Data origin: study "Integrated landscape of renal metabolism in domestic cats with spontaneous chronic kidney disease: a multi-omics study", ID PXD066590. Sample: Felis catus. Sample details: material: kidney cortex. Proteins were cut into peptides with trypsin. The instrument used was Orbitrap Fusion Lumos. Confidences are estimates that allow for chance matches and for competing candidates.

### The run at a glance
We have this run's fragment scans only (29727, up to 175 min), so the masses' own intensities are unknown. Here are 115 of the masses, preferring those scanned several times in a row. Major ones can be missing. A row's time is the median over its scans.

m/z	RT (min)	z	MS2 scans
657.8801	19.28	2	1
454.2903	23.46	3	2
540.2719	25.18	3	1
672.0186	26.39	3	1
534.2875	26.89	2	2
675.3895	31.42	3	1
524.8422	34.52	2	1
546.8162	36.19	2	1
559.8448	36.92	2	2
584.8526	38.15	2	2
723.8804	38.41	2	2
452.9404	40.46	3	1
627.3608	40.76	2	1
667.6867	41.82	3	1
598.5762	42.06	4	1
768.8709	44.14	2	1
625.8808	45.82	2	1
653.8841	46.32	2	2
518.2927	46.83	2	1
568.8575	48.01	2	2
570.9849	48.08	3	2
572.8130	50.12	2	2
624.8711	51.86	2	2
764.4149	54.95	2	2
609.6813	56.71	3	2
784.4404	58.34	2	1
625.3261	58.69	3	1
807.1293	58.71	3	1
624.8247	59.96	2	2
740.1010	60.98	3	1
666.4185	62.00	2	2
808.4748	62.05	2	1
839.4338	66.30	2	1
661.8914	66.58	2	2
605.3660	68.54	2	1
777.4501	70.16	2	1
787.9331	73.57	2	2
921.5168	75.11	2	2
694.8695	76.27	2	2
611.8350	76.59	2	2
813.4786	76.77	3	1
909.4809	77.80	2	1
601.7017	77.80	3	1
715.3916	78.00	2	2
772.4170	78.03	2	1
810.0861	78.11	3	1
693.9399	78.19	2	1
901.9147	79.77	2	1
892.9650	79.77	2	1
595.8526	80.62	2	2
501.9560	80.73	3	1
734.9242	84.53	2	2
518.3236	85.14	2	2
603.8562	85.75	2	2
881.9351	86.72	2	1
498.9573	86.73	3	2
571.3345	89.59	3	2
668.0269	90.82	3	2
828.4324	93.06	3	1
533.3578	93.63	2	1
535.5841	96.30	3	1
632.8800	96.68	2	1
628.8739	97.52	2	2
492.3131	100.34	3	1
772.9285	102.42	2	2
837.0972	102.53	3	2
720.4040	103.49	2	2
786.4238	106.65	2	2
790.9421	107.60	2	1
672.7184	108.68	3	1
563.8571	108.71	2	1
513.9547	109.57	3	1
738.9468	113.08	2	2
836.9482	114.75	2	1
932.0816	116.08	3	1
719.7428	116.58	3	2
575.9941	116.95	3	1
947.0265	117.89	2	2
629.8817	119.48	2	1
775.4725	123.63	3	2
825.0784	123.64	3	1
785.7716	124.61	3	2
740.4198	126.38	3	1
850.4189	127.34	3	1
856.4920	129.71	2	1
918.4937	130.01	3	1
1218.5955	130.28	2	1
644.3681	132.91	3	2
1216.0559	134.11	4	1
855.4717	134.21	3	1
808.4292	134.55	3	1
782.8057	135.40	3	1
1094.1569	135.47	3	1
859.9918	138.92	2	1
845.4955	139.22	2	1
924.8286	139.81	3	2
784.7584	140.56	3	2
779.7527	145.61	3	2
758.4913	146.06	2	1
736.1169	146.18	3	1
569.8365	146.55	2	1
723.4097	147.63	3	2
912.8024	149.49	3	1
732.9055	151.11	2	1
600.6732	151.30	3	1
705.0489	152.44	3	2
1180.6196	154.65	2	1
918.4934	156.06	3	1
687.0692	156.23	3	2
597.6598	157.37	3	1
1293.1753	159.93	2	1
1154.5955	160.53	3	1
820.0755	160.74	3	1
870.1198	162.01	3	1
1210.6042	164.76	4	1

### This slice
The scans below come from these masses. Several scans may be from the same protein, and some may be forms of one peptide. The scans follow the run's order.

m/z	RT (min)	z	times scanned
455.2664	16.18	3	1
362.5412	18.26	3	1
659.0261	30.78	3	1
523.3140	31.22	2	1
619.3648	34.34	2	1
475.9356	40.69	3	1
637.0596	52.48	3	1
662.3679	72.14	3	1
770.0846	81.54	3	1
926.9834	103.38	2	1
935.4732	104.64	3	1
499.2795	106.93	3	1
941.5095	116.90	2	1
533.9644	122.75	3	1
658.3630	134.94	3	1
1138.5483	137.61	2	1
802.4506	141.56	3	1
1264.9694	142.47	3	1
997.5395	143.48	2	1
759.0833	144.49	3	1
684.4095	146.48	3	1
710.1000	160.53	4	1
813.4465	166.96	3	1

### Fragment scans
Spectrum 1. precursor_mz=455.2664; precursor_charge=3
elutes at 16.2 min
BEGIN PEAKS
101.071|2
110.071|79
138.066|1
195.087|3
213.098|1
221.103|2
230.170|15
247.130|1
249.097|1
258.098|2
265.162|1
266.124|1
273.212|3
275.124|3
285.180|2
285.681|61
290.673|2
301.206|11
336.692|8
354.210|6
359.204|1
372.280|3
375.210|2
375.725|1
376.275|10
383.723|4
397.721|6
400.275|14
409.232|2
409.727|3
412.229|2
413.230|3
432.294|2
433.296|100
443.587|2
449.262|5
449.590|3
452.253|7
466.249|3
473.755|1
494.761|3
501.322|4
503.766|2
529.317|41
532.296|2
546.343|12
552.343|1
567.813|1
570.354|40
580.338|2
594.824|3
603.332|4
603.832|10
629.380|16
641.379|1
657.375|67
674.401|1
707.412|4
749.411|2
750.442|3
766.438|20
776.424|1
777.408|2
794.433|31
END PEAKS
Interpreted peaks:
| m/z | ion |
|---|---|
| 376.28 | y1 +K(+229.16) |
| 433.30 | y2 +G |
| 570.35 | y3 +H |
| 285.68 | y3++ |
| 707.41 | y4 +H |
| 354.21 | y4++ |
| 532.30 | y7++ +VEQ |
| 301.21 | b1 +(+229.16)-A |
| 400.28 | b2 +V |
| 529.32 | b3 +E |
| 657.38 | b4 +Q |
| 794.43 | b5 +H |
| 397.72 | b5++ |
| 466.25 | b6++ +H |
| 494.76 | b7++ +G |
| 552.34 | y3-H2O |
| 409.73 | y5-NH3++ |
| 473.76 | y6-H2O++ |
| 776.42 | b5-H2O |
| 777.41 | b5-NH3 |
| 273.21 | a1 |
| 372.28 | a2 |
| 501.32 | a3 |
| 629.38 | a4 |
| 766.44 | a5 |
| 449.26 | p-H2O+++ |
| 449.59 | p-NH3+++ |
| 195.09 | int. HG |
| 247.13 | int. HH-CO |
| 266.12 | int. QH |
| 275.12 | int. HH |
| 101.07 | imm Q |
| 110.07 | imm H |
| 230.17 | tag ion |
Rank 1: (+229.16)-AVEQHHGK(+229.16) [secure]
From: Thioredoxin domain-containing protein 17 (TXNDC17, A0ABI8ADY3)

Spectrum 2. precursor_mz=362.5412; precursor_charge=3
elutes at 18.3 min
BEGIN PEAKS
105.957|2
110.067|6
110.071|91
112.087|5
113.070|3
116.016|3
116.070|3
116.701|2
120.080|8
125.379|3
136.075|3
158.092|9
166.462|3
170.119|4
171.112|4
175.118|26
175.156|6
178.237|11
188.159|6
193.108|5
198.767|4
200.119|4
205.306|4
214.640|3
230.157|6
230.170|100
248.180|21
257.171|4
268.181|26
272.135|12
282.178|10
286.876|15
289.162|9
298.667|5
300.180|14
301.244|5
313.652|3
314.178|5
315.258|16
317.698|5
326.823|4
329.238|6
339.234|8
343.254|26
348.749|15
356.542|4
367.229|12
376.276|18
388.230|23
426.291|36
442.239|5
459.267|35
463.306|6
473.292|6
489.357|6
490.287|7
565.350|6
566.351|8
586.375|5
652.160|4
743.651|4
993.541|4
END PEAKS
Interpreted peaks:
| m/z | ion |
|---|---|
| 175.12 | y1 +R |
| 289.16 | y2 +N |
| 388.23 | y3 +V |
| 459.27 | y4 +A |
| 298.67 | y5++ +H |
| 343.25 | b1 +(+229.16)-I |
| 490.29 | b2 +M(+15.99) |
| 314.18 | b3++ +H |
| 158.09 | y1-NH3 |
| 272.14 | y2-NH3 |
| 442.24 | y4-NH3 |
| 426.29 | b2-CH4SO |
| 315.26 | a1 |
| 110.07 | imm H |
| 112.09 | imm R-NH3 |
| 230.17 | tag ion |
Rank 1: (+229.16)-IM(+15.99)HAVNR [secure]
From: Dipeptidyl peptidase 4 (DPP4, Q9N2I7)

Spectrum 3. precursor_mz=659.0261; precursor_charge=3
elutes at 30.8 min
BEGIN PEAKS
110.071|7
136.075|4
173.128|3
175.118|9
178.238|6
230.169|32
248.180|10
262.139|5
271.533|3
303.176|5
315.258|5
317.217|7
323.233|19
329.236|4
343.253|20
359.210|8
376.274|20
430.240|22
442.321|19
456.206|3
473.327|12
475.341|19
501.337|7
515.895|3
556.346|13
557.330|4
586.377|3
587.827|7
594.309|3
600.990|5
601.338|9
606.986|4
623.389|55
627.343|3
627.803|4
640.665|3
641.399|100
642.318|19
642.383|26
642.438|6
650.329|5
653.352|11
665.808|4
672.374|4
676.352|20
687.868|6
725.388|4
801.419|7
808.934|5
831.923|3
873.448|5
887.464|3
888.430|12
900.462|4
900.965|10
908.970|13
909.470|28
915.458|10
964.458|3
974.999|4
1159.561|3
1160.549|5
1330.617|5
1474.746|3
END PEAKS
Interpreted peaks:
| m/z | ion |
|---|---|
| 175.12 | y1 +R |
| 323.23 | y3++ +IK(+229.16) |
| 587.83 | y7++ |
| 687.87 | y9++ +AE |
| 808.93 | y11++ +LE |
| 359.21 | b1 +(+229.16)-E |
| 601.34 | b3 +LE |
| 672.37 | b4 +A |
| 801.42 | b5 +E |
| 915.46 | b6 +N |
| 1330.62 | b9 +YHD |
| 665.81 | b9++ |
| 887.46 | a6 |
| 653.35 | p-NH3+++ |
| 110.07 | imm H |
| 136.08 | imm Y |
| 230.17 | tag ion |
Rank 1: (+229.16)-ELEAENYHDIK(+229.16)R [secure]
From: Spectrin beta chain (SPTBN1, A0ABI7VRP5)

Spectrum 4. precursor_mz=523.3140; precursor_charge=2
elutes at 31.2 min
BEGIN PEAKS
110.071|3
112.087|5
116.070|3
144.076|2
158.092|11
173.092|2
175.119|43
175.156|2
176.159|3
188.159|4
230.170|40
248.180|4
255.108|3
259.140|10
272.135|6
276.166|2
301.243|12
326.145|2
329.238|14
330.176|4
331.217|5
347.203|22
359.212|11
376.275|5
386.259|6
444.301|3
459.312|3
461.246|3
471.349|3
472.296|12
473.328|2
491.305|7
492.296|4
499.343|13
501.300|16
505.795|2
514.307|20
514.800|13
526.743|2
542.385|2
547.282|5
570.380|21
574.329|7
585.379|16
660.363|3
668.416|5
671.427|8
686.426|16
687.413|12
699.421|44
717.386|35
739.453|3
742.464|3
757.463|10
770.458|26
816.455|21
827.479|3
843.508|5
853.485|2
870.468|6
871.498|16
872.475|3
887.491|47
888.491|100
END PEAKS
Interpreted peaks:
| m/z | ion |
|---|---|
| 175.12 | y1 +R |
| 276.17 | y2 +T |
| 347.20 | y3 +A |
| 547.28 | y5 +AE |
| 660.36 | y6 +L |
| 717.39 | y7 +G |
| 329.24 | b1 +(+229.16)-V |
| 386.26 | b2 +G |
| 499.34 | b3 +L |
| 570.38 | b4 +A |
| 699.42 | b5 +E |
| 770.46 | b6 +A |
| 158.09 | y1-NH3 |
| 259.14 | y2-NH3 |
| 330.18 | y3-NH3 |
| 301.24 | a1 |
| 471.35 | a3 |
| 542.39 | a4 |
| 671.43 | a5 |
| 742.46 | a6 |
| 514.31 | p-H2O++ |
| 514.80 | p-NH3++ |
| 173.09 | int. AT |
| 112.09 | imm R-NH3 |
| 230.17 | tag ion |
Rank 1: (+229.16)-VGLAEATR [secure]
From: Cathepsin D (A0ABI7W5T3)

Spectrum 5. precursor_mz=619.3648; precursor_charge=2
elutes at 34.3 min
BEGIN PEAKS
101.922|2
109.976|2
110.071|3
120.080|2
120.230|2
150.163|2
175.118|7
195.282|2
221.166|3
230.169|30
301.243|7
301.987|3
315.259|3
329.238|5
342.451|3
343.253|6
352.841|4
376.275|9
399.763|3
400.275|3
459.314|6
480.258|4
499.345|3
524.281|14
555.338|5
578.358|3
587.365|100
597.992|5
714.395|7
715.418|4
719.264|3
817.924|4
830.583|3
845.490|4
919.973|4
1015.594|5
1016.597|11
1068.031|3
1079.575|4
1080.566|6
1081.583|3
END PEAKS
Interpreted peaks:
| m/z | ion |
|---|---|
| 376.28 | y1 +K(+229.16) |
| 329.24 | b1 +(+229.16)-V |
| 400.28 | b2 +A |
| 499.35 | b3 +V |
| 715.42 | b5 +TD |
| 459.31 | y2-CH4SO |
| 845.49 | y6-CH4SO |
| 301.24 | a1 |
| 587.37 | p-CH4SO++ |
| 230.17 | tag ion |
Rank 1: (+229.16)-VAVTDM(+15.99)K(+229.16) [probable]
From: Iron-responsive element-binding protein 1 (ACO1, A0ABI7X6T6)

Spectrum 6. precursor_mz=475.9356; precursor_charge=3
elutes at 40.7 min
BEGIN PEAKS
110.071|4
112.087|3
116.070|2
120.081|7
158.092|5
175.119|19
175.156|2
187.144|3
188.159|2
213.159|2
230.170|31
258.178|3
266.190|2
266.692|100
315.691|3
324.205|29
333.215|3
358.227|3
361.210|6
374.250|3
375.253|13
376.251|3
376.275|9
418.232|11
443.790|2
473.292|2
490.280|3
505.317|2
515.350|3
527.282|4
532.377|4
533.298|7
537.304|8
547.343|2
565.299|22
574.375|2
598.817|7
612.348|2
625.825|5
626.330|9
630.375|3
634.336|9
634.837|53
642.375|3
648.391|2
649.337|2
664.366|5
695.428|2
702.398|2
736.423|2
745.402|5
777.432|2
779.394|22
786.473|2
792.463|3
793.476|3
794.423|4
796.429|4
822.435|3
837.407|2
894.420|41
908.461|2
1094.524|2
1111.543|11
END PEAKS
Interpreted peaks:
| m/z | ion |
|---|---|
| 175.12 | y1 +R |
| 532.38 | y2 +K(+229.16) |
| 266.69 | y2++ |
| 324.21 | y3++ +D |
| 533.30 | y7++ |
| 361.21 | b1 +(+229.16)-M |
| 418.23 | b2 +G |
| 565.30 | b3 +F |
| 664.37 | b4 +V |
| 779.39 | b5 +D |
| 894.42 | b6 +D |
| 158.09 | y1-NH3 |
| 515.35 | y2-NH3 |
| 258.18 | y2-NH3++ |
| 630.38 | y3-NH3 |
| 315.69 | y3-NH3++ |
| 745.40 | y4-NH3 |
| 333.22 | a1 |
| 537.30 | a3 |
| 473.29 | int. DK(+229.16) |
| 112.09 | imm R-NH3 |
| 120.08 | imm F |
| 230.17 | tag ion |
Rank 1: (+229.16)-MGFVDDK(+229.16)R [secure]
From: Dipeptidyl peptidase 4 (DPP4, Q9N2I7)

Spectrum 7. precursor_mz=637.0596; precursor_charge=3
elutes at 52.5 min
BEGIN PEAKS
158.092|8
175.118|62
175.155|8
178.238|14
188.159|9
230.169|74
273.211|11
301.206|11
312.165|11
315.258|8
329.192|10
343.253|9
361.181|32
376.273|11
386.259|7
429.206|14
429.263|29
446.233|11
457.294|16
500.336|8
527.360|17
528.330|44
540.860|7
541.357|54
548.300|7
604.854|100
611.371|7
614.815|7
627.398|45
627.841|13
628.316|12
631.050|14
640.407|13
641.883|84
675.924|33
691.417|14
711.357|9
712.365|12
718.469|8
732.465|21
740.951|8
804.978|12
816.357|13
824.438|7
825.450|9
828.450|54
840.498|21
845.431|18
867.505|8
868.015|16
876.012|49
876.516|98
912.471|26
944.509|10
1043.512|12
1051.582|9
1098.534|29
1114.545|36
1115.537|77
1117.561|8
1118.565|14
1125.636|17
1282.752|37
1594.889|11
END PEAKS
Interpreted peaks:
| m/z | ion |
|---|---|
| 175.12 | y1 +R |
| 446.23 | y4 +PSS |
| 828.45 | y8 |
| 1282.75 | y10 +PK(+229.16) |
| 641.88 | y10++ |
| 691.42 | y11++ +V |
| 740.95 | y12++ +V |
| 804.98 | y14++ +GA |
| 301.21 | b1 +(+229.16)-A |
| 429.26 | b3 +GA |
| 528.33 | b4 +V |
| 627.40 | b5 +V |
| 541.36 | b7++ +PK(+229.16) |
| 640.41 | b9++ +PT |
| 675.92 | b10++ +A |
| 732.47 | b11++ +L |
| 868.02 | b14++ +PSS |
| 158.09 | y1-NH3 |
| 429.21 | y4-NH3 |
| 273.21 | a1 |
| 500.34 | a4 |
| 631.05 | p-H2O+++ |
| 230.17 | tag ion |
Rank 1: (+229.16)-AGAVVPK(+229.16)PTALPSSR [secure]
From: NADH dehydrogenase [ubiquinone] iron-sulfur protein 7, mitochondrial (NDUFS7, A0ABI8A0B3)

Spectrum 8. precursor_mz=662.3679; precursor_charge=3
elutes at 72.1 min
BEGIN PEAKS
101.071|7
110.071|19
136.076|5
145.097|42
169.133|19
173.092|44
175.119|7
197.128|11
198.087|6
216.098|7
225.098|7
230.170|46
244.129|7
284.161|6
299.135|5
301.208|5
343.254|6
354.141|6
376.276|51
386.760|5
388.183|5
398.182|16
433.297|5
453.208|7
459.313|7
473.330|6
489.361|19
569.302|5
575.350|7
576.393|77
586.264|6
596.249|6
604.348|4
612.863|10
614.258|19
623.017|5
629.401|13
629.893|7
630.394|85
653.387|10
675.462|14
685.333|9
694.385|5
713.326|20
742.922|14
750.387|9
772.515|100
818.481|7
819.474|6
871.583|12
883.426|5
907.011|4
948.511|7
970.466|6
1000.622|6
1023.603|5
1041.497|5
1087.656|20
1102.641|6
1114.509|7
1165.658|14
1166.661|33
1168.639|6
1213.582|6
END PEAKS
Interpreted peaks:
| m/z | ion |
|---|---|
| 376.28 | y1 +K(+229.16) |
| 489.36 | y2 +L |
| 576.39 | y3 +S |
| 675.46 | y4 +V |
| 772.52 | y5 +P |
| 386.76 | y5++ |
| 871.58 | y6 +V |
| 1000.62 | y7 +E |
| 1087.66 | y8 +S |
| 612.86 | y9++ +H |
| 742.92 | y11++ +PY |
| 907.01 | y15++ |
| 173.09 | b2 +TA |
| 244.13 | b3 +A |
| 388.18 | b5 +SG |
| 1114.51 | b11 |
| 1213.58 | b12 +V |
| 604.35 | y9-NH3++ |
| 145.10 | a2 |
| 169.13 | int. VP-CO |
| 197.13 | int. VP |
| 198.09 | int. ASG-H2O |
| 216.10 | int. ASG |
| 225.10 | int. HS |
| 284.16 | int. PVS |
| 354.14 | int. HSE |
| 398.18 | int. PYH |
| 453.21 | int. HSEV |
| 614.26 | int. PYHSE |
| 713.33 | int. PYHSEV |
| 110.07 | imm H |
| 136.08 | imm Y |
| 230.17 | tag ion |
Rank 1: TAASGIPYHSEVPVSLK(+229.16) [secure]
From: Spectrin beta chain (SPTBN1, A0ABI7VRP5)

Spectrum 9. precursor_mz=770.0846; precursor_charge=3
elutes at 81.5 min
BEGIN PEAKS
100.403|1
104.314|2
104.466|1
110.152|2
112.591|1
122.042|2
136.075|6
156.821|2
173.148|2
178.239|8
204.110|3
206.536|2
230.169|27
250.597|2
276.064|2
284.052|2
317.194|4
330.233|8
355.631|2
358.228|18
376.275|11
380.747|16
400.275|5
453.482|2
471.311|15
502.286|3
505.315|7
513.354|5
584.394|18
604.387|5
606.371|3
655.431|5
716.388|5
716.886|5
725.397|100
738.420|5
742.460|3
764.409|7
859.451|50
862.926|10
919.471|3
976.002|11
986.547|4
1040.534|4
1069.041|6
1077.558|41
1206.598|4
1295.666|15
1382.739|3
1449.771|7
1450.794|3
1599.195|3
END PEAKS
Interpreted peaks:
| m/z | ion |
|---|---|
| 376.28 | y1 +K(+229.16) |
| 505.32 | y2 +E |
| 604.39 | y3 +V |
| 380.75 | y4++ +R |
| 502.29 | y6++ +QD |
| 1449.77 | y10 |
| 725.40 | y10++ |
| 862.93 | y12++ +C(+57.02)D |
| 919.47 | y13++ +I |
| 976.00 | y14++ +L |
| 358.23 | b1 +(+229.16)-Q |
| 471.31 | b2 +L |
| 584.39 | b3 +I |
| 859.45 | b5 +C(+57.02)D |
| 1206.60 | b8 +PSY |
| 986.55 | y6-NH3 |
| 716.39 | y10-H2O++ |
| 716.89 | y10-NH3++ |
| 330.23 | a1 |
| 764.41 | p-NH3+++ |
| 276.06 | int. C(+57.02)D |
| 136.08 | imm Y |
| 230.17 | tag ion |
Rank 1: (+229.16)-QLIC(+57.02)DPSYVQDRVEK(+229.16) [secure]
From: Rab GDP dissociation inhibitor (GDI2, A0ABI7Y7N5)

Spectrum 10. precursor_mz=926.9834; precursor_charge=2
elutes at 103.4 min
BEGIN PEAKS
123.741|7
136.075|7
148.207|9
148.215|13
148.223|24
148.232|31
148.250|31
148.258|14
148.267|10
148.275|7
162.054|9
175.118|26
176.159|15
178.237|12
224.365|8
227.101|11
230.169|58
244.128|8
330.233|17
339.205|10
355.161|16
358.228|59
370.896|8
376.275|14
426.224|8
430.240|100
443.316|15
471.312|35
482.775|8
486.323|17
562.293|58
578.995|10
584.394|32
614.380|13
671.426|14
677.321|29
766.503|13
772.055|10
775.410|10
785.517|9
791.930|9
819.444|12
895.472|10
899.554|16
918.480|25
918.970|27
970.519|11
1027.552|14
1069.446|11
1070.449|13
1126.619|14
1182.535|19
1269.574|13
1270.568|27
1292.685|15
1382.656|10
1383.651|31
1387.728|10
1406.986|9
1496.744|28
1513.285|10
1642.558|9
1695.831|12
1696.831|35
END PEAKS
Interpreted peaks:
| m/z | ion |
|---|---|
| 175.12 | y1 +R |
| 562.29 | y6 |
| 677.32 | y7 +D |
| 1069.45 | y10 +NYD |
| 1182.54 | y11 +L |
| 1269.57 | y12 +S |
| 1382.66 | y13 +L |
| 358.23 | b1 +(+229.16)-Q |
| 471.31 | b2 +I |
| 584.39 | b3 +L |
| 671.43 | b4 +S |
| 766.50 | b5-H2O |
| 330.23 | a1 |
| 443.32 | a2 |
| 244.13 | int. TAA |
| 136.08 | imm Y |
| 230.17 | tag ion |
| 1070.45 | y10 M+1 |
Rank 1: (+229.16)-QILSLNYDDSTAAGR [secure]
From: WASH complex subunit 5 (WASHC5, A0ABI7YX44)

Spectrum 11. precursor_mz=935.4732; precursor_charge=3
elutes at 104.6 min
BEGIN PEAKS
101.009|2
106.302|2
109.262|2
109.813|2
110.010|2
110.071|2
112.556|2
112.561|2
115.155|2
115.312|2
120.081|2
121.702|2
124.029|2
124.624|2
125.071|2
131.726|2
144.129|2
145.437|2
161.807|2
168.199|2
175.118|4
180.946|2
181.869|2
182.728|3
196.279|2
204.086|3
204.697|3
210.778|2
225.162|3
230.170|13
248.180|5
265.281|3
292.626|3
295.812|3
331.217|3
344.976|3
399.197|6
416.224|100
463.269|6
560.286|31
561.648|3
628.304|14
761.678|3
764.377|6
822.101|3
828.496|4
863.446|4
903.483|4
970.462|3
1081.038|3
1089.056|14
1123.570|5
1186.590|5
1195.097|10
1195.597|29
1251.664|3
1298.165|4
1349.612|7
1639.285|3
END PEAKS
Interpreted peaks:
| m/z | ion |
|---|---|
| 175.12 | y1 +R |
| 416.22 | y4 +PGS |
| 628.30 | y6 +PD |
| 331.22 | b1 +(+229.16)-T |
| 560.29 | b3 +NN(+0.98) |
| 764.38 | b5 +GF |
| 863.45 | b6 +V |
| 1349.61 | b10 |
| 1089.06 | b15++ |
| 1195.10 | b17++ +PD |
| 399.20 | y4-NH3 |
| 1186.59 | b17-NH3++ |
| 120.08 | imm F |
| 230.17 | tag ion |
Rank 1: (+229.16)-TNN(+0.98)GFVQNEDILEK(+229.16)DPDPGSR [probable] / (+229.16)-TN(+0.98)NGFVQNEDILEK(+229.16)DPDPGSR [outside chance]
Too few site-determining ions to place the modification firmly.
From: Glycosyl hydrolase family 13 catalytic domain-containing protein (SLC3A1, A0ABI7XXP2)

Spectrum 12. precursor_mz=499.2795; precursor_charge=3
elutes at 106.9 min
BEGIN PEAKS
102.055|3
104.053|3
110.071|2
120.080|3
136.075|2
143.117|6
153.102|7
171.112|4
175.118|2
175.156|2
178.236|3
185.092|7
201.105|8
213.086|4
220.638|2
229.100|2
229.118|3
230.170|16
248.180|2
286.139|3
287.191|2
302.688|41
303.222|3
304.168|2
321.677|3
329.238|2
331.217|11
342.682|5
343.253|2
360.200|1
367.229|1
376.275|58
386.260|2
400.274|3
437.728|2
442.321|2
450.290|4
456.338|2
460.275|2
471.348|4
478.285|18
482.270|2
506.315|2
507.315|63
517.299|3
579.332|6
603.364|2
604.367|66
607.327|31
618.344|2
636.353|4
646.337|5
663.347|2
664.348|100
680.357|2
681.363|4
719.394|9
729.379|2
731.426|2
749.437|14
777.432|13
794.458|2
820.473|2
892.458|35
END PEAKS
Interpreted peaks:
| m/z | ion |
|---|---|
| 376.28 | y1 +K(+229.16) |
| 507.32 | y2 +M |
| 604.37 | y3 +P |
| 302.69 | y3++ |
| 719.39 | y4 +D |
| 360.20 | y4++ |
| 331.22 | b1 +(+229.16)-T |
| 478.29 | b2 +F |
| 607.33 | b3 +E |
| 664.35 | b4 +G |
| 777.43 | b5 +I |
| 892.46 | b6 +D |
| 460.28 | b2-H2O |
| 646.34 | b4-H2O |
| 303.22 | a1 |
| 450.29 | a2 |
| 579.33 | a3 |
| 636.35 | a4 |
| 749.44 | a5 |
| 143.12 | int. GI-CO |
| 171.11 | int. GI |
| 185.09 | int. DP-CO |
| 201.11 | int. PM-CO |
| 213.09 | int. DP |
| 229.10 | int. PM |
| 229.12 | int. ID |
| 286.14 | int. GID |
| 102.06 | imm E |
| 104.05 | imm M |
| 120.08 | imm F |
| 230.17 | tag ion |
Rank 1: (+229.16)-TFEGIDPMK(+229.16) [secure]
From: Rab GDP dissociation inhibitor (GDI2, A0ABI7Y7N5)

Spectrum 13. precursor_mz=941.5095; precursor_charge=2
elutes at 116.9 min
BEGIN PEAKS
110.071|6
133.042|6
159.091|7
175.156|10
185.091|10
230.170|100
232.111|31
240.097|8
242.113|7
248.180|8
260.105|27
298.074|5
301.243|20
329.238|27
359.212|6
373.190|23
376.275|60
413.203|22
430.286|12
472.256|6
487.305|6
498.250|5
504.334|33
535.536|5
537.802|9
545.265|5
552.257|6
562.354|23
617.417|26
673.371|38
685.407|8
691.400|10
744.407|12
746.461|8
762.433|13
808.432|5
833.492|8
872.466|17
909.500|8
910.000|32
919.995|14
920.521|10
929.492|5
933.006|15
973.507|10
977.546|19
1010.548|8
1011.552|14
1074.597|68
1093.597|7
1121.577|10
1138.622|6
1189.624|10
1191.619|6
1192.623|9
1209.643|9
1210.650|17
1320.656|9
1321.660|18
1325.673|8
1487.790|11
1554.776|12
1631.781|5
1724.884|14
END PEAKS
Interpreted peaks:
| m/z | ion |
|---|---|
| 376.28 | y1 +K(+229.16) |
| 562.35 | y2 +W |
| 691.40 | y3 +E |
| 762.43 | y4 +A |
| 909.50 | y5 +F |
| 1010.55 | y6 +T |
| 1209.64 | y8 +AQ |
| 329.24 | b1 +(+229.16)-V |
| 430.29 | b2 +T |
| 673.37 | b4 +QD |
| 744.41 | b5 +A |
| 872.47 | b6 +Q |
| 973.51 | b7 +T |
| 1191.62 | b9 +FA |
| 1320.66 | b10 +E |
| 1121.58 | y7-NH3 |
| 1192.62 | y8-NH3 |
| 301.24 | a1 |
| 159.09 | imm W |
| 230.17 | tag ion |
Rank 1: (+229.16)-VTQDAQTFAEWK(+229.16) [secure]
From: Alpha-galactosidase (NAGA, A0ABI7ZHI5)

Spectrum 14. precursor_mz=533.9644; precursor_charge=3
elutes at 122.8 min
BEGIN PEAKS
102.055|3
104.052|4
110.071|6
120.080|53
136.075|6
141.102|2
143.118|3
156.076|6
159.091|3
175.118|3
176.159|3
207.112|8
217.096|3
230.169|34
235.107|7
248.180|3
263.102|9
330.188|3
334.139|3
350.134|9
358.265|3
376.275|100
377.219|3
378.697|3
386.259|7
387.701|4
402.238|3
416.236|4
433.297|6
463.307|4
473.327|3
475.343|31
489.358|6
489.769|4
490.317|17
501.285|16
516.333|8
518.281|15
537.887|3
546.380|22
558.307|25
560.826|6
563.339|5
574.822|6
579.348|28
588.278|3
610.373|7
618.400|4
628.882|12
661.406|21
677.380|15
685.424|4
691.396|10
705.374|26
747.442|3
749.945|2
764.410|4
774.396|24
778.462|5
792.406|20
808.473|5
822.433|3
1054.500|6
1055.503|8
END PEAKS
Interpreted peaks:
| m/z | ion |
|---|---|
| 376.28 | y1 +K(+229.16) |
| 475.34 | y2 +V |
| 546.38 | y3 +A |
| 661.41 | y4 +D |
| 808.47 | y5 +F |
| 386.26 | b2 +(+229.16)-GV |
| 501.29 | b3 +D |
| 558.31 | b4 +G |
| 705.37 | b5 +F |
| 792.41 | b6 +S |
| 1054.50 | b8 +FD |
| 774.40 | b6-H2O |
| 358.27 | a2 |
| 677.38 | a5 |
| 764.41 | a6 |
| 207.11 | int. FS-CO |
| 217.10 | int. FS-H2O |
| 235.11 | int. FS |
| 263.10 | int. FD |
| 334.14 | int. FDA |
| 350.13 | int. SFD |
| 120.08 | imm F |
| 230.17 | tag ion |
| 1055.50 | b8 M+1 |
Rank 1: (+229.16)-GVDGFSFDAVK(+229.16) [secure]
From: Glycosyl hydrolase family 13 catalytic domain-containing protein (SLC3A1, A0ABI7XXP2)

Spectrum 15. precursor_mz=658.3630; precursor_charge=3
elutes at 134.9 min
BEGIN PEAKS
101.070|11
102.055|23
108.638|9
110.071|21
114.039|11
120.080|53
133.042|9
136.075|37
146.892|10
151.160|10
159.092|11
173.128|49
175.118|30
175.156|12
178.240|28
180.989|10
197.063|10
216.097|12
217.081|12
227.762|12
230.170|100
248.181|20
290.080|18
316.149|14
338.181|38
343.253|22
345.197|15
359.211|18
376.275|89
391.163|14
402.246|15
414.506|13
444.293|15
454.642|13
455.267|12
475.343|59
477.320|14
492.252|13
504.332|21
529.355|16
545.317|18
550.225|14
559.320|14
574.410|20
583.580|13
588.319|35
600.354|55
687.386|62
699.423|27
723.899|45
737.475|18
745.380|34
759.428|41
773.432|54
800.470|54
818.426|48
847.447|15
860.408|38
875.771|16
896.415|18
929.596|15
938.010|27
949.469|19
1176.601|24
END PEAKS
Interpreted peaks:
| m/z | ion |
|---|---|
| 175.12 | y1 +R |
| 444.29 | y4 +GIV |
| 559.32 | y5 +D |
| 745.38 | y7 +GE |
| 860.41 | y8 +D |
| 359.21 | b1 +(+229.16)-E |
| 588.32 | b4 +ATG |
| 687.39 | b5 +V |
| 800.47 | b6 +L |
| 102.06 | imm E |
| 230.17 | tag ion |
Rank 1: (+229.16)-EATGVLLSIDGEDGIVR [secure]
From: Transcription elongation factor SPT5 (SUPT5H, A0ABI7X3F3)

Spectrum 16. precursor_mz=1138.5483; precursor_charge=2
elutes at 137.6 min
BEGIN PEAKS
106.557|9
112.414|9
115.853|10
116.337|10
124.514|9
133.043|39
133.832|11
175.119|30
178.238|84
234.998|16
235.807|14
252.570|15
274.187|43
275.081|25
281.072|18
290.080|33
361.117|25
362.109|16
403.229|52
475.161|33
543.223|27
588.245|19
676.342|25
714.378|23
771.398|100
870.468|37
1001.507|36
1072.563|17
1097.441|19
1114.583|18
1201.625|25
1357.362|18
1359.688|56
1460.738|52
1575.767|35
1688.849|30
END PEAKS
Interpreted peaks:
| m/z | ion |
|---|---|
| 175.12 | y1 +R |
| 274.19 | y2 +V |
| 403.23 | y3 +E |
| 714.38 | y6 +PVD |
| 771.40 | y7 +G |
| 870.47 | y8 +V |
| 1001.51 | y9 +M |
| 1114.58 | y10 +L |
| 1201.63 | y11 +S |
| 1359.69 | y13 +GT |
| 1460.74 | y14 +T |
| 1575.77 | y15 +D |
| 1688.85 | y16 +L |
| 275.08 | b3 +GGC(+57.02) |
| 475.16 | b5 +EA |
| 588.25 | b6 +I |
| 290.08 | int. C(+57.02)E |
| 361.12 | int. C(+57.02)EA |
| 133.04 | imm C(cam) |
Rank 1: GGC(+57.02)EAILDTGTSLMVGPVDEVR [secure]
From: Cathepsin D (A0ABI7W5T3)

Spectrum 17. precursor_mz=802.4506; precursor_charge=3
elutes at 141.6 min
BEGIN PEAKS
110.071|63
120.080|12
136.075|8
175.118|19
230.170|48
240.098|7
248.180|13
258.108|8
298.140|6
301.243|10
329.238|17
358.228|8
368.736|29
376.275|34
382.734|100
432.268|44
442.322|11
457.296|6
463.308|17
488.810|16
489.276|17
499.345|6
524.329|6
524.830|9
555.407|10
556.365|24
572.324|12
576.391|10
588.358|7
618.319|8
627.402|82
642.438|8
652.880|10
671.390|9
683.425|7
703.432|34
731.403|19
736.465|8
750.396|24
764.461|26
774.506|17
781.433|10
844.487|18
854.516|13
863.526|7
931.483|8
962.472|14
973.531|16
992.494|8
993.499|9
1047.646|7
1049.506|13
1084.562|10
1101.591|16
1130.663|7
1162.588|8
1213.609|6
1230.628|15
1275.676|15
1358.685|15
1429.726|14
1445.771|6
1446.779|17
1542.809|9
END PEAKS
Interpreted peaks:
| m/z | ion |
|---|---|
| 175.12 | y1 +R |
| 489.28 | y5 |
| 618.32 | y6 +E |
| 731.40 | y7 +L |
| 844.49 | y8 +L |
| 973.53 | y9 +E |
| 1101.59 | y10 +Q |
| 1230.63 | y11 +E |
| 1358.69 | y12 +Q |
| 1429.73 | y13 +A |
| 1542.81 | y14 +L |
| 358.23 | b1 +(+229.16)-Q |
| 457.30 | b2 +V |
| 556.37 | b3 +V |
| 627.40 | b4 +A |
| 764.46 | b5 +H |
| 382.73 | b5++ |
| 863.53 | b6 +V |
| 432.27 | b6++ |
| 488.81 | b7++ +L |
| 1047.65 | b8 +A |
| 524.33 | b8++ |
| 588.36 | b9++ +Q |
| 652.88 | b10++ +E |
| 781.43 | b12++ +QE |
| 1084.56 | y10-NH3 |
| 1213.61 | y11-NH3 |
| 736.47 | a5 |
| 240.10 | int. QE-H2O |
| 258.11 | int. QE |
| 110.07 | imm H |
| 230.17 | tag ion |
Rank 1: (+229.16)-QVVAHVLAQEQELLEGVSAR [secure]
From: Protein PML (PML, A0ABI7YLR5)

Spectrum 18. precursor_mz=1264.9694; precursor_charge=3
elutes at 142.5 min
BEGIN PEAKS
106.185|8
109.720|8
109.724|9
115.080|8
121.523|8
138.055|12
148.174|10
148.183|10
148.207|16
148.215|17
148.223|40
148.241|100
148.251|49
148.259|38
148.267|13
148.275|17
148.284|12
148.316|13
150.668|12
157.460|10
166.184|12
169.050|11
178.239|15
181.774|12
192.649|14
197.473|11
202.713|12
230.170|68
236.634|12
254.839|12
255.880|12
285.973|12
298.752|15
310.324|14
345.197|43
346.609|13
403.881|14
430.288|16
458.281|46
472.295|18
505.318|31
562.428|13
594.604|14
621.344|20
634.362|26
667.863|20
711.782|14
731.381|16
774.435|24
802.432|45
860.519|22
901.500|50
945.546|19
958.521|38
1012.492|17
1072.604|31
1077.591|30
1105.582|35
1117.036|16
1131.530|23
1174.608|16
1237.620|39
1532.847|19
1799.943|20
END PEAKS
Interpreted peaks:
| m/z | ion |
|---|---|
| 505.32 | y2 +EK(+229.16) |
| 634.36 | y3 +E |
| 860.52 | y5 +IL |
| 1072.60 | y7 +PD |
| 1532.85 | y11 |
| 945.55 | y12++ +K(+229.16) |
| 345.20 | b1 +(+229.16)-D |
| 458.28 | b2 +I |
| 621.34 | b3 +Y |
| 1012.49 | b6 +YNN |
| 958.52 | y6-NH3 |
| 430.29 | a2 |
| 230.17 | tag ion |
Rank 1: (+229.16)-DIYYNNMEEVC(+57.02)GGEK(+229.16)PYLSPDILEEK(+229.16) [probable]
From: GB1/RHD3-type G domain-containing protein (ATL3, A0ABI8AGF4)

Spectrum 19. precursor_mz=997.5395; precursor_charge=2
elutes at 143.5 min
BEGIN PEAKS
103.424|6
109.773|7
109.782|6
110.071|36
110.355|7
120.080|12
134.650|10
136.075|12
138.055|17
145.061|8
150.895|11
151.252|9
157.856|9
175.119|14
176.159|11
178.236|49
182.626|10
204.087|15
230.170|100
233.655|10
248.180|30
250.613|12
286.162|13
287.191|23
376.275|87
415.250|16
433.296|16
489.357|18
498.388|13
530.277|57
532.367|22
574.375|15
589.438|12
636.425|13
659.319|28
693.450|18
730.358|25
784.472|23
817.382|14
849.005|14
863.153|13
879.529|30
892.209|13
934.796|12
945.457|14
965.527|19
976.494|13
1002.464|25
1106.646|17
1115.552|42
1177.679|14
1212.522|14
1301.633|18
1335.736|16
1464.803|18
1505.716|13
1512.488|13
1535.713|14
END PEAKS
Interpreted peaks:
| m/z | ion |
|---|---|
| 376.28 | y1 +K(+229.16) |
| 489.36 | y2 +I |
| 636.43 | y3 +F |
| 693.45 | y4 +G |
| 879.53 | y5 +W |
| 1106.65 | y8 +GGL |
| 1177.68 | y9 +A |
| 1464.80 | y12 +EAS |
| 287.19 | b1 +(+229.16)-G |
| 415.25 | b2 +Q |
| 530.28 | b3 +D |
| 659.32 | b4 +E |
| 730.36 | b5 +A |
| 817.38 | b6 +S |
| 945.46 | b8 +AG |
| 1002.46 | b9 +G |
| 1115.55 | b10 +L |
| 1301.63 | b11 +W |
| 1505.72 | b13 +GF |
| 120.08 | imm F |
| 230.17 | tag ion |
Rank 1: (+229.16)-GQDEASAGGLWGFIK(+229.16) [secure]
From: Non-canonical purine NTP phosphatase/PRRC1 domain-containing protein (PRRC1, A0ABI7YVQ3)

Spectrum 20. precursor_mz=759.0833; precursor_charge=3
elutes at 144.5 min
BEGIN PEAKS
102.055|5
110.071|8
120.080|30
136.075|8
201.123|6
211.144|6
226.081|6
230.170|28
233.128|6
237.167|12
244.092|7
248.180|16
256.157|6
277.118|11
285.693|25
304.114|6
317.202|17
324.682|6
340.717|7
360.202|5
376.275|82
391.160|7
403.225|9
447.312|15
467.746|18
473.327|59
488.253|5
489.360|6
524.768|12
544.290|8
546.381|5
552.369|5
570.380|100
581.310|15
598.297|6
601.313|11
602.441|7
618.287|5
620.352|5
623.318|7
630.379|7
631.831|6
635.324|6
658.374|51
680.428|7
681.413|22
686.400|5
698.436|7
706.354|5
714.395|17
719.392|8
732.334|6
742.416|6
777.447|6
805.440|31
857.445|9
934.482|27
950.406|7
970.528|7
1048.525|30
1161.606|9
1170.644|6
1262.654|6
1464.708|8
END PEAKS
Interpreted peaks:
| m/z | ion |
|---|---|
| 376.28 | y1 +K(+229.16) |
| 473.33 | y2 +P |
| 237.17 | y2++ |
| 570.38 | y3 +P |
| 285.69 | y3++ |
| 698.44 | y4 +Q |
| 317.20 | b1 +(+229.16)-S |
| 658.37 | b4 +PPF |
| 805.44 | b5 +F |
| 934.48 | b6 +E |
| 1048.53 | b7 +N |
| 1161.61 | b8 +L |
| 1262.65 | b9 +T |
| 1464.71 | b11 +SD |
| 552.37 | y3-H2O |
| 680.43 | y4-H2O |
| 681.41 | y4-NH3 |
| 630.38 | a4 |
| 777.45 | a5 |
| 226.08 | int. EN-H2O |
| 244.09 | int. EN |
| 277.12 | int. FE |
| 304.11 | int. TSD |
| 391.16 | int. FEN |
| 618.29 | int. PPFFE |
| 732.33 | int. PPFFEN |
| 102.06 | imm E |
| 120.08 | imm F |
| 230.17 | tag ion |
Rank 1: (+229.16)-SPPFFENLTSDIQPPK(+229.16) [secure]
From: Iron-responsive element-binding protein 1 (ACO1, A0ABI7X6T6)

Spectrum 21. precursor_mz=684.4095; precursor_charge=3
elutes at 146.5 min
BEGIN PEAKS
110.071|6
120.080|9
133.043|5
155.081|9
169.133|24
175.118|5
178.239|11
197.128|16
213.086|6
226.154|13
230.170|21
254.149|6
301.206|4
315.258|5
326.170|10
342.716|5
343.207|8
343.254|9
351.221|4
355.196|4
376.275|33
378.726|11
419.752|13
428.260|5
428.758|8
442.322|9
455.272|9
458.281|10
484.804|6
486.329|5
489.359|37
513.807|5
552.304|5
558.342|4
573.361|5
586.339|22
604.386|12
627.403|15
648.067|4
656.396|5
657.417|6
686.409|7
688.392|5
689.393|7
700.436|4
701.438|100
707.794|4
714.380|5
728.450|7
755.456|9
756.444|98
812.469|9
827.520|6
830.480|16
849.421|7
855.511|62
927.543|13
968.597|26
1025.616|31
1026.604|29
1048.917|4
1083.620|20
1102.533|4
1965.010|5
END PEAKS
Interpreted peaks:
| m/z | ion |
|---|---|
| 376.28 | y1 +K(+229.16) |
| 489.36 | y2 +L |
| 604.39 | y3 +D |
| 701.44 | y4 +P |
| 351.22 | y4++ |
| 830.48 | y5 +E |
| 1026.60 | y7 +PV |
| 513.81 | y7++ |
| 1083.62 | y8 +G |
| 343.25 | b1 +(+229.16)-L |
| 458.28 | b2 +D |
| 586.34 | b4 +GA |
| 756.44 | b6 +VA |
| 855.51 | b7 +V |
| 968.60 | b8 +L |
| 1025.62 | b9 +G |
| 812.47 | y5-H2O |
| 315.26 | a1 |
| 558.34 | a4 |
| 728.45 | a6 |
| 827.52 | a7 |
| 155.08 | int. GP |
| 169.13 | int. PV-CO |
| 197.13 | int. PV |
| 213.09 | int. PD |
| 254.15 | int. GPV |
| 326.17 | int. PVE |
| 230.17 | tag ion |
Rank 1: (+229.16)-LDGAVAVLGPVEPDLK(+229.16) [secure]
From: Glycosyl hydrolase family 13 catalytic domain-containing protein (SLC3A1, A0ABI7XXP2)

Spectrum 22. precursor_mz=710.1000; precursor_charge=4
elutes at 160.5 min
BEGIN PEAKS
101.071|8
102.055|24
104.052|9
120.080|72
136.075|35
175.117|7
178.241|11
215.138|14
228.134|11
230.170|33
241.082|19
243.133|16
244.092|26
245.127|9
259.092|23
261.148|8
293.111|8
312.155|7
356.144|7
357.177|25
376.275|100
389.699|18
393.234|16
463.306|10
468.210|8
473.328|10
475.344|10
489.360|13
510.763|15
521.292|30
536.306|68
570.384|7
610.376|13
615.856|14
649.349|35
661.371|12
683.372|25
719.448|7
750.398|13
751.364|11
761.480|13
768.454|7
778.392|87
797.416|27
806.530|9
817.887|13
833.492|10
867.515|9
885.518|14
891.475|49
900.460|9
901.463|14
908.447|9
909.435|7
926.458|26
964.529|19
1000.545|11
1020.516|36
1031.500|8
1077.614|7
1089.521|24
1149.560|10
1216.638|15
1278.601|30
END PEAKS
Interpreted peaks:
| m/z | ion |
|---|---|
| 376.28 | y1 +K(+229.16) |
| 536.31 | y2 +C(+57.02) |
| 683.37 | y3 +F |
| 797.42 | y4 +N |
| 926.46 | y5 +E |
| 1089.52 | y6 +Y |
| 393.23 | b1 +(+229.16)-Y |
| 521.29 | b2 +Q |
| 649.35 | b3 +Q |
| 778.39 | b4 +E |
| 891.48 | b5 +L |
| 1020.52 | b6 +E |
| 1149.56 | b7 +E |
| 1278.60 | b8 +E |
| 908.45 | y5-H2O |
| 909.44 | y5-NH3 |
| 750.40 | a4 |
| 215.14 | int. EL-CO |
| 228.13 | int. IN |
| 241.08 | int. EE-H2O |
| 243.13 | int. EL |
| 244.09 | int. NE |
| 259.09 | int. EE |
| 293.11 | int. YE |
| 357.18 | int. EIN |
| 101.07 | imm Q |
| 102.06 | imm E |
| 120.08 | imm F |
| 136.08 | imm Y |
| 230.17 | tag ion |
Rank 1: (+229.16)-YQQELEEEINELYENFC(+57.02)K(+229.16) selected as M+1 [secure]
From: GB1/RHD3-type G domain-containing protein (ATL3, A0ABI8AGF4)

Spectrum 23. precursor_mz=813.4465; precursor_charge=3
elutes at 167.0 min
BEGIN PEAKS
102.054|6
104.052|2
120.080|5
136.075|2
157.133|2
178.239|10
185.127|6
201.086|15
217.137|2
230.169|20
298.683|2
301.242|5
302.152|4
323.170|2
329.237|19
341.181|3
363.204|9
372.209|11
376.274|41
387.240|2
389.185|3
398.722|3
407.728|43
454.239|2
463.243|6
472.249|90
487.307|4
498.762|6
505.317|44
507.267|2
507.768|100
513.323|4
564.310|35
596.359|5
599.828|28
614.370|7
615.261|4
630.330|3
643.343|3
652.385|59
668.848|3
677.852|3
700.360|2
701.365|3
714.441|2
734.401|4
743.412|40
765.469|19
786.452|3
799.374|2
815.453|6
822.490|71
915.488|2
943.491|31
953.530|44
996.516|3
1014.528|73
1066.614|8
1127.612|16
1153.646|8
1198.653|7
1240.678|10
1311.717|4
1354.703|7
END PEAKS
Interpreted peaks:
| m/z | ion |
|---|---|
| 376.27 | y1 +K(+229.16) |
| 505.32 | y2 +E |
| 652.39 | y3 +F |
| 765.47 | y4 +L |
| 822.49 | y5 +G |
| 953.53 | y6 +M |
| 1066.61 | y7 +L |
| 1153.65 | y8 +S |
| 1240.68 | y9 +S |
| 1311.72 | y10 +A |
| 329.24 | b1 +(+229.16)-V |
| 513.32 | b3 +PS |
| 614.37 | b4 +T |
| 743.41 | b5 +E |
| 943.49 | b7 +AE |
| 1014.53 | b8 +A |
| 1127.61 | b9 +L |
| 1198.65 | b10 +A |
| 487.31 | y2-H2O |
| 596.36 | b4-H2O |
| 996.52 | b8-H2O |
| 1354.70 | b12-H2O |
| 301.24 | a1 |
| 157.13 | int. AL-CO |
| 185.13 | int. AL |
| 201.09 | int. EA |
| 302.15 | int. LMG |
| 389.19 | int. SLMG |
| 615.26 | int. PSTEAE |
| 102.05 | imm E |
| 104.05 | imm M |
| 120.08 | imm F |
| 230.17 | tag ion |
Rank 1: (+229.16)-VPSTEAEALASSLMGLFEK(+229.16) [secure]
From: Rab GDP dissociation inhibitor (GDI2, A0ABI7Y7N5)

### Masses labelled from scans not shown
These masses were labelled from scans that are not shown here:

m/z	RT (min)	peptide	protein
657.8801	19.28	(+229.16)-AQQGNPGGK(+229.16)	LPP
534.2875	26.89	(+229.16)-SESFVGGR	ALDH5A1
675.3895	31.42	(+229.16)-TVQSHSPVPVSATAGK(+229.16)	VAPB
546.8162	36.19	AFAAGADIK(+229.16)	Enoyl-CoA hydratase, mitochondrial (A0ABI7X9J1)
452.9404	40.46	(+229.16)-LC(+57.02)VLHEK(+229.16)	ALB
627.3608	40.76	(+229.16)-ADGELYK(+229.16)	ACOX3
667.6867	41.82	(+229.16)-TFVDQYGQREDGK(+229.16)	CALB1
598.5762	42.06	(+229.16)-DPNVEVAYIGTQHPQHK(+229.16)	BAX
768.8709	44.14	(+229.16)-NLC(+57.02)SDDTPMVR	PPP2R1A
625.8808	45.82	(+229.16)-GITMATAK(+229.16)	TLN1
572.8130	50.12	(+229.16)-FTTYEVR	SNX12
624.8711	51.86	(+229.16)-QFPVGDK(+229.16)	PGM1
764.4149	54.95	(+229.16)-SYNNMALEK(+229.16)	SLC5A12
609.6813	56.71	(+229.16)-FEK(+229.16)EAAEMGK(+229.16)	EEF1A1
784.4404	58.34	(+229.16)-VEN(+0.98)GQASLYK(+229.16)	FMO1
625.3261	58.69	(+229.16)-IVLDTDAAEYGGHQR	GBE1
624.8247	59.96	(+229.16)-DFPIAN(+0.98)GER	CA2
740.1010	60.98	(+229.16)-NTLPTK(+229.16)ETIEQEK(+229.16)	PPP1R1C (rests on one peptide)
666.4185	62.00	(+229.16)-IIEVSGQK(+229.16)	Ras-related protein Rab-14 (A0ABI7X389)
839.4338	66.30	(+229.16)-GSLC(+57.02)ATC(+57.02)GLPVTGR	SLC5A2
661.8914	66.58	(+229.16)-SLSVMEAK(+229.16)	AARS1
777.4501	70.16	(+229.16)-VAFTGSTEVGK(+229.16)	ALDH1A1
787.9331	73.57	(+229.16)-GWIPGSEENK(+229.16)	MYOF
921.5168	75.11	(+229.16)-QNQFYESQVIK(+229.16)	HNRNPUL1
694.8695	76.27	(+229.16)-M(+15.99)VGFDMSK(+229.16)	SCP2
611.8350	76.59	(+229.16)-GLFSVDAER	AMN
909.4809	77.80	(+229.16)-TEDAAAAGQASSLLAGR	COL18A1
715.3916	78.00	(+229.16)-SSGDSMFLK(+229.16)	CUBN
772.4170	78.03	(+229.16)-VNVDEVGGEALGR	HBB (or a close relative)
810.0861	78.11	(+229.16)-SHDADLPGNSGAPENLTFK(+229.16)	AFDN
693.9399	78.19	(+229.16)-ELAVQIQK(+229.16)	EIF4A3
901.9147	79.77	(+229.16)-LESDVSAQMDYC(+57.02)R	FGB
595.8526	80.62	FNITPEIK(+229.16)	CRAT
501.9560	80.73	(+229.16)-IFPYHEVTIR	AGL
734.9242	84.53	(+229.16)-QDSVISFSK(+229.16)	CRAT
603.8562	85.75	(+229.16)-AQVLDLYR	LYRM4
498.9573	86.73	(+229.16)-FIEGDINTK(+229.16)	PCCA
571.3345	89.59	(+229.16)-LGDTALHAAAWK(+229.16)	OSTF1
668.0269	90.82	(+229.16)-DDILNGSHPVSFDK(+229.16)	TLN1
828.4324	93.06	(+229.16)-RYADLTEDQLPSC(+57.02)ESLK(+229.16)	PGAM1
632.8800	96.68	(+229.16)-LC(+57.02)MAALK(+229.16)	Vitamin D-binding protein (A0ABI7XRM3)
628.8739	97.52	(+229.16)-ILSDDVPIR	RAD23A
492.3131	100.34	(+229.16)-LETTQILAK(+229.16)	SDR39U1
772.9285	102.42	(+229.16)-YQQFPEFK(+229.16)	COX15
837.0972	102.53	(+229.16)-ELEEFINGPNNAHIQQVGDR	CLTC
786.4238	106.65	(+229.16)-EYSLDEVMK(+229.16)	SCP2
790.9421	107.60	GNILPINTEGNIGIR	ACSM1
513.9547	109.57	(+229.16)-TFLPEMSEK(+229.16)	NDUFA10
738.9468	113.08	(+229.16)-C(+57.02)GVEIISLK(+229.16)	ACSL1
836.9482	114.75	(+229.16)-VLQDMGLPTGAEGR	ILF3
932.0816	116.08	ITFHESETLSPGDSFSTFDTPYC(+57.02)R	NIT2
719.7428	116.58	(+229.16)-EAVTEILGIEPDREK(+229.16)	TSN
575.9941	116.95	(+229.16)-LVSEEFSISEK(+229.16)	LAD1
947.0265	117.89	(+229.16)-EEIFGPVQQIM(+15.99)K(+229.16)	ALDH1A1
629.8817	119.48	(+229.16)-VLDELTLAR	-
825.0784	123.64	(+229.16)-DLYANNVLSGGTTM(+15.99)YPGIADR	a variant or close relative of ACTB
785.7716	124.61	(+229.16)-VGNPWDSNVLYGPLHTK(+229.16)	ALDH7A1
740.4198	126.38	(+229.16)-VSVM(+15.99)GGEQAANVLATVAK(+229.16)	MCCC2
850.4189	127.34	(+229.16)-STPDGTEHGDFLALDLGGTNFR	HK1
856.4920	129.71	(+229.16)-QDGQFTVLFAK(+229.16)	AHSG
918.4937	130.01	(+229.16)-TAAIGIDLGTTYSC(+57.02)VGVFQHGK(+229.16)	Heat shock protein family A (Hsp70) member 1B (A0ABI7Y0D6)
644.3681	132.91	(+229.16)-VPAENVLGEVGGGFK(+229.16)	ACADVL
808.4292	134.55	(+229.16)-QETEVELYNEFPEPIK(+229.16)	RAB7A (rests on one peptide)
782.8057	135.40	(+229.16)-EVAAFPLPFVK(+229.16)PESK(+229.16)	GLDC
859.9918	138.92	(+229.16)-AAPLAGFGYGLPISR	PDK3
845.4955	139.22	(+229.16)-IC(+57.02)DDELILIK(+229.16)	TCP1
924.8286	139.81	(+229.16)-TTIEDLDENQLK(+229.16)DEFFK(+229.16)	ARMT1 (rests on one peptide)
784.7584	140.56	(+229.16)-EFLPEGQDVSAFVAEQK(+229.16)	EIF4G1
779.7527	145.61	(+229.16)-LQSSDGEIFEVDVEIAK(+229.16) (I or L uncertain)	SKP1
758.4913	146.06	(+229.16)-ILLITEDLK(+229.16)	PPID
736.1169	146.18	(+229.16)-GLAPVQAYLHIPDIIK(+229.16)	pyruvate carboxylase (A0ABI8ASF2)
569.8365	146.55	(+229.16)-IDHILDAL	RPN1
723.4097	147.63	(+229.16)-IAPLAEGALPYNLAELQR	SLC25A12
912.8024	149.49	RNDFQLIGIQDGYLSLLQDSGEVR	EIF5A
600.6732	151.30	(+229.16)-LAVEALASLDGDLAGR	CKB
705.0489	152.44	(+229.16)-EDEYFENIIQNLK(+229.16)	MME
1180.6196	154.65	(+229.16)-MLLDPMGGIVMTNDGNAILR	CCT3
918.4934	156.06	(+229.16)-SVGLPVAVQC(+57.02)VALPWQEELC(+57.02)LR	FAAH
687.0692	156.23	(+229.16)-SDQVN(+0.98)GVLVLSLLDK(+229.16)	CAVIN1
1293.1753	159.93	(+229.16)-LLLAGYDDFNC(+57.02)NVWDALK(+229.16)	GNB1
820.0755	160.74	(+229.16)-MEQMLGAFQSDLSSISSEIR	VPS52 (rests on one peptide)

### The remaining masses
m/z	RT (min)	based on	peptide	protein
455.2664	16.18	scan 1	(+229.16)-AVEQHHGK(+229.16)	TXNDC17
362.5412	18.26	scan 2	(+229.16)-IM(+15.99)HAVNR	DPP4
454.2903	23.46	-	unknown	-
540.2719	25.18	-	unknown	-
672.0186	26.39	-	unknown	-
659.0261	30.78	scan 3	(+229.16)-ELEAENYHDIK(+229.16)R	SPTBN1
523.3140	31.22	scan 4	(+229.16)-VGLAEATR	Cathepsin D (A0ABI7W5T3)
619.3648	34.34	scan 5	(+229.16)-VAVTDM(+15.99)K(+229.16)	ACO1
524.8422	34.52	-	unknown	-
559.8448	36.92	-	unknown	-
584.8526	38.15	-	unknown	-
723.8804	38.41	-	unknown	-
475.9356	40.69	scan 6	(+229.16)-MGFVDDK(+229.16)R	DPP4
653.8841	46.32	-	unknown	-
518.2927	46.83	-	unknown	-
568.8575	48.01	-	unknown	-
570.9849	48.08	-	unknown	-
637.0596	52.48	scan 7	(+229.16)-AGAVVPK(+229.16)PTALPSSR	NDUFS7
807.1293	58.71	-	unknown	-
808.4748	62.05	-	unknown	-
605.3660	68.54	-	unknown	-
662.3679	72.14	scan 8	TAASGIPYHSEVPVSLK(+229.16)	SPTBN1
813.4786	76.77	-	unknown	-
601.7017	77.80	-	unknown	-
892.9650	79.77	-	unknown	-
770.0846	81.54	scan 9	(+229.16)-QLIC(+57.02)DPSYVQDRVEK(+229.16)	GDI2
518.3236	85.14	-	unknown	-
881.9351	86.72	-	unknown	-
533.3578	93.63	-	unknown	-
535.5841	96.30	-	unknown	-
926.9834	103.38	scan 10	(+229.16)-QILSLNYDDSTAAGR	WASHC5
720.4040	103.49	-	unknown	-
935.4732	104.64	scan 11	(+229.16)-TNN(+0.98)GFVQNEDILEK(+229.16)DPDPGSR (site uncertain)	SLC3A1
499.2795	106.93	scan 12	(+229.16)-TFEGIDPMK(+229.16)	GDI2
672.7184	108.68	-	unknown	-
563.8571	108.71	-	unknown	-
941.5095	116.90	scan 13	(+229.16)-VTQDAQTFAEWK(+229.16)	NAGA
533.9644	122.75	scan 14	(+229.16)-GVDGFSFDAVK(+229.16)	SLC3A1
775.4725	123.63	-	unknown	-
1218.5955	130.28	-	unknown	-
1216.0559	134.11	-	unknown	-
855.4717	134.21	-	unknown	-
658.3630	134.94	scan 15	(+229.16)-EATGVLLSIDGEDGIVR	SUPT5H
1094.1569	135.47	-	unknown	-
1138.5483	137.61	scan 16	GGC(+57.02)EAILDTGTSLMVGPVDEVR	Cathepsin D (A0ABI7W5T3)
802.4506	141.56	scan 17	(+229.16)-QVVAHVLAQEQELLEGVSAR	PML
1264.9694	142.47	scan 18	(+229.16)-DIYYNNMEEVC(+57.02)GGEK(+229.16)PYLSPDILEEK(+229.16)	ATL3
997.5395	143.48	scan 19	(+229.16)-GQDEASAGGLWGFIK(+229.16)	PRRC1
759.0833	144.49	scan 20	(+229.16)-SPPFFENLTSDIQPPK(+229.16)	ACO1
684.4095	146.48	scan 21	(+229.16)-LDGAVAVLGPVEPDLK(+229.16)	SLC3A1
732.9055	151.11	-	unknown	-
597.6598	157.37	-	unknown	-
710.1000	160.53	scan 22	(+229.16)-YQQELEEEINELYENFC(+57.02)K(+229.16) selected as M+1	ATL3
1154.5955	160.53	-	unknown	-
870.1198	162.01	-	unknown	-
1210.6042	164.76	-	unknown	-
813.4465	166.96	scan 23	(+229.16)-VPSTEAEALASSLMGLFEK(+229.16)	GDI2

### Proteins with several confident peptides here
- Scans 2 and 6: 2 peptides of Dipeptidyl peptidase 4 (DPP4, Q9N2I7). These scans cover residues 589-595 and 615-622 of its 765 residues.
- Scans 3 and 8: 2 peptides of Spectrin beta chain (SPTBN1, A0ABI7VRP5). These scans cover residues 474-485 and 2229-2245 of its 2351 residues.
- Scans 4 and 16: 2 peptides of Cathepsin D (A0ABI7W5T3). These scans cover residues 285-306 and 401-408 of its 409 residues.
- Scans 5 and 20: 2 peptides of Iron-responsive element-binding protein 1 (ACO1, A0ABI7X6T6). These scans cover residues 380-386 and 678-693 of its 922 residues.
- Scans 9, 12 and 23: 3 peptides of Rab GDP dissociation inhibitor (GDI2, A0ABI7Y7N5). These scans cover residues 119-137, 157-165 and 279-293 of its 445 residues.
- Scans 11, 14 and 21: 3 peptides of Glycosyl hydrolase family 13 catalytic domain-containing protein (SLC3A1, A0ABI7XXP2). These scans cover residues 20-56 and 303-313 of its 681 residues.
- Scans 18 and 22: 2 peptides of GB1/RHD3-type G domain-containing protein (ATL3, A0ABI8AGF4). These scans cover residues 343-368 and 395-412 of its 523 residues.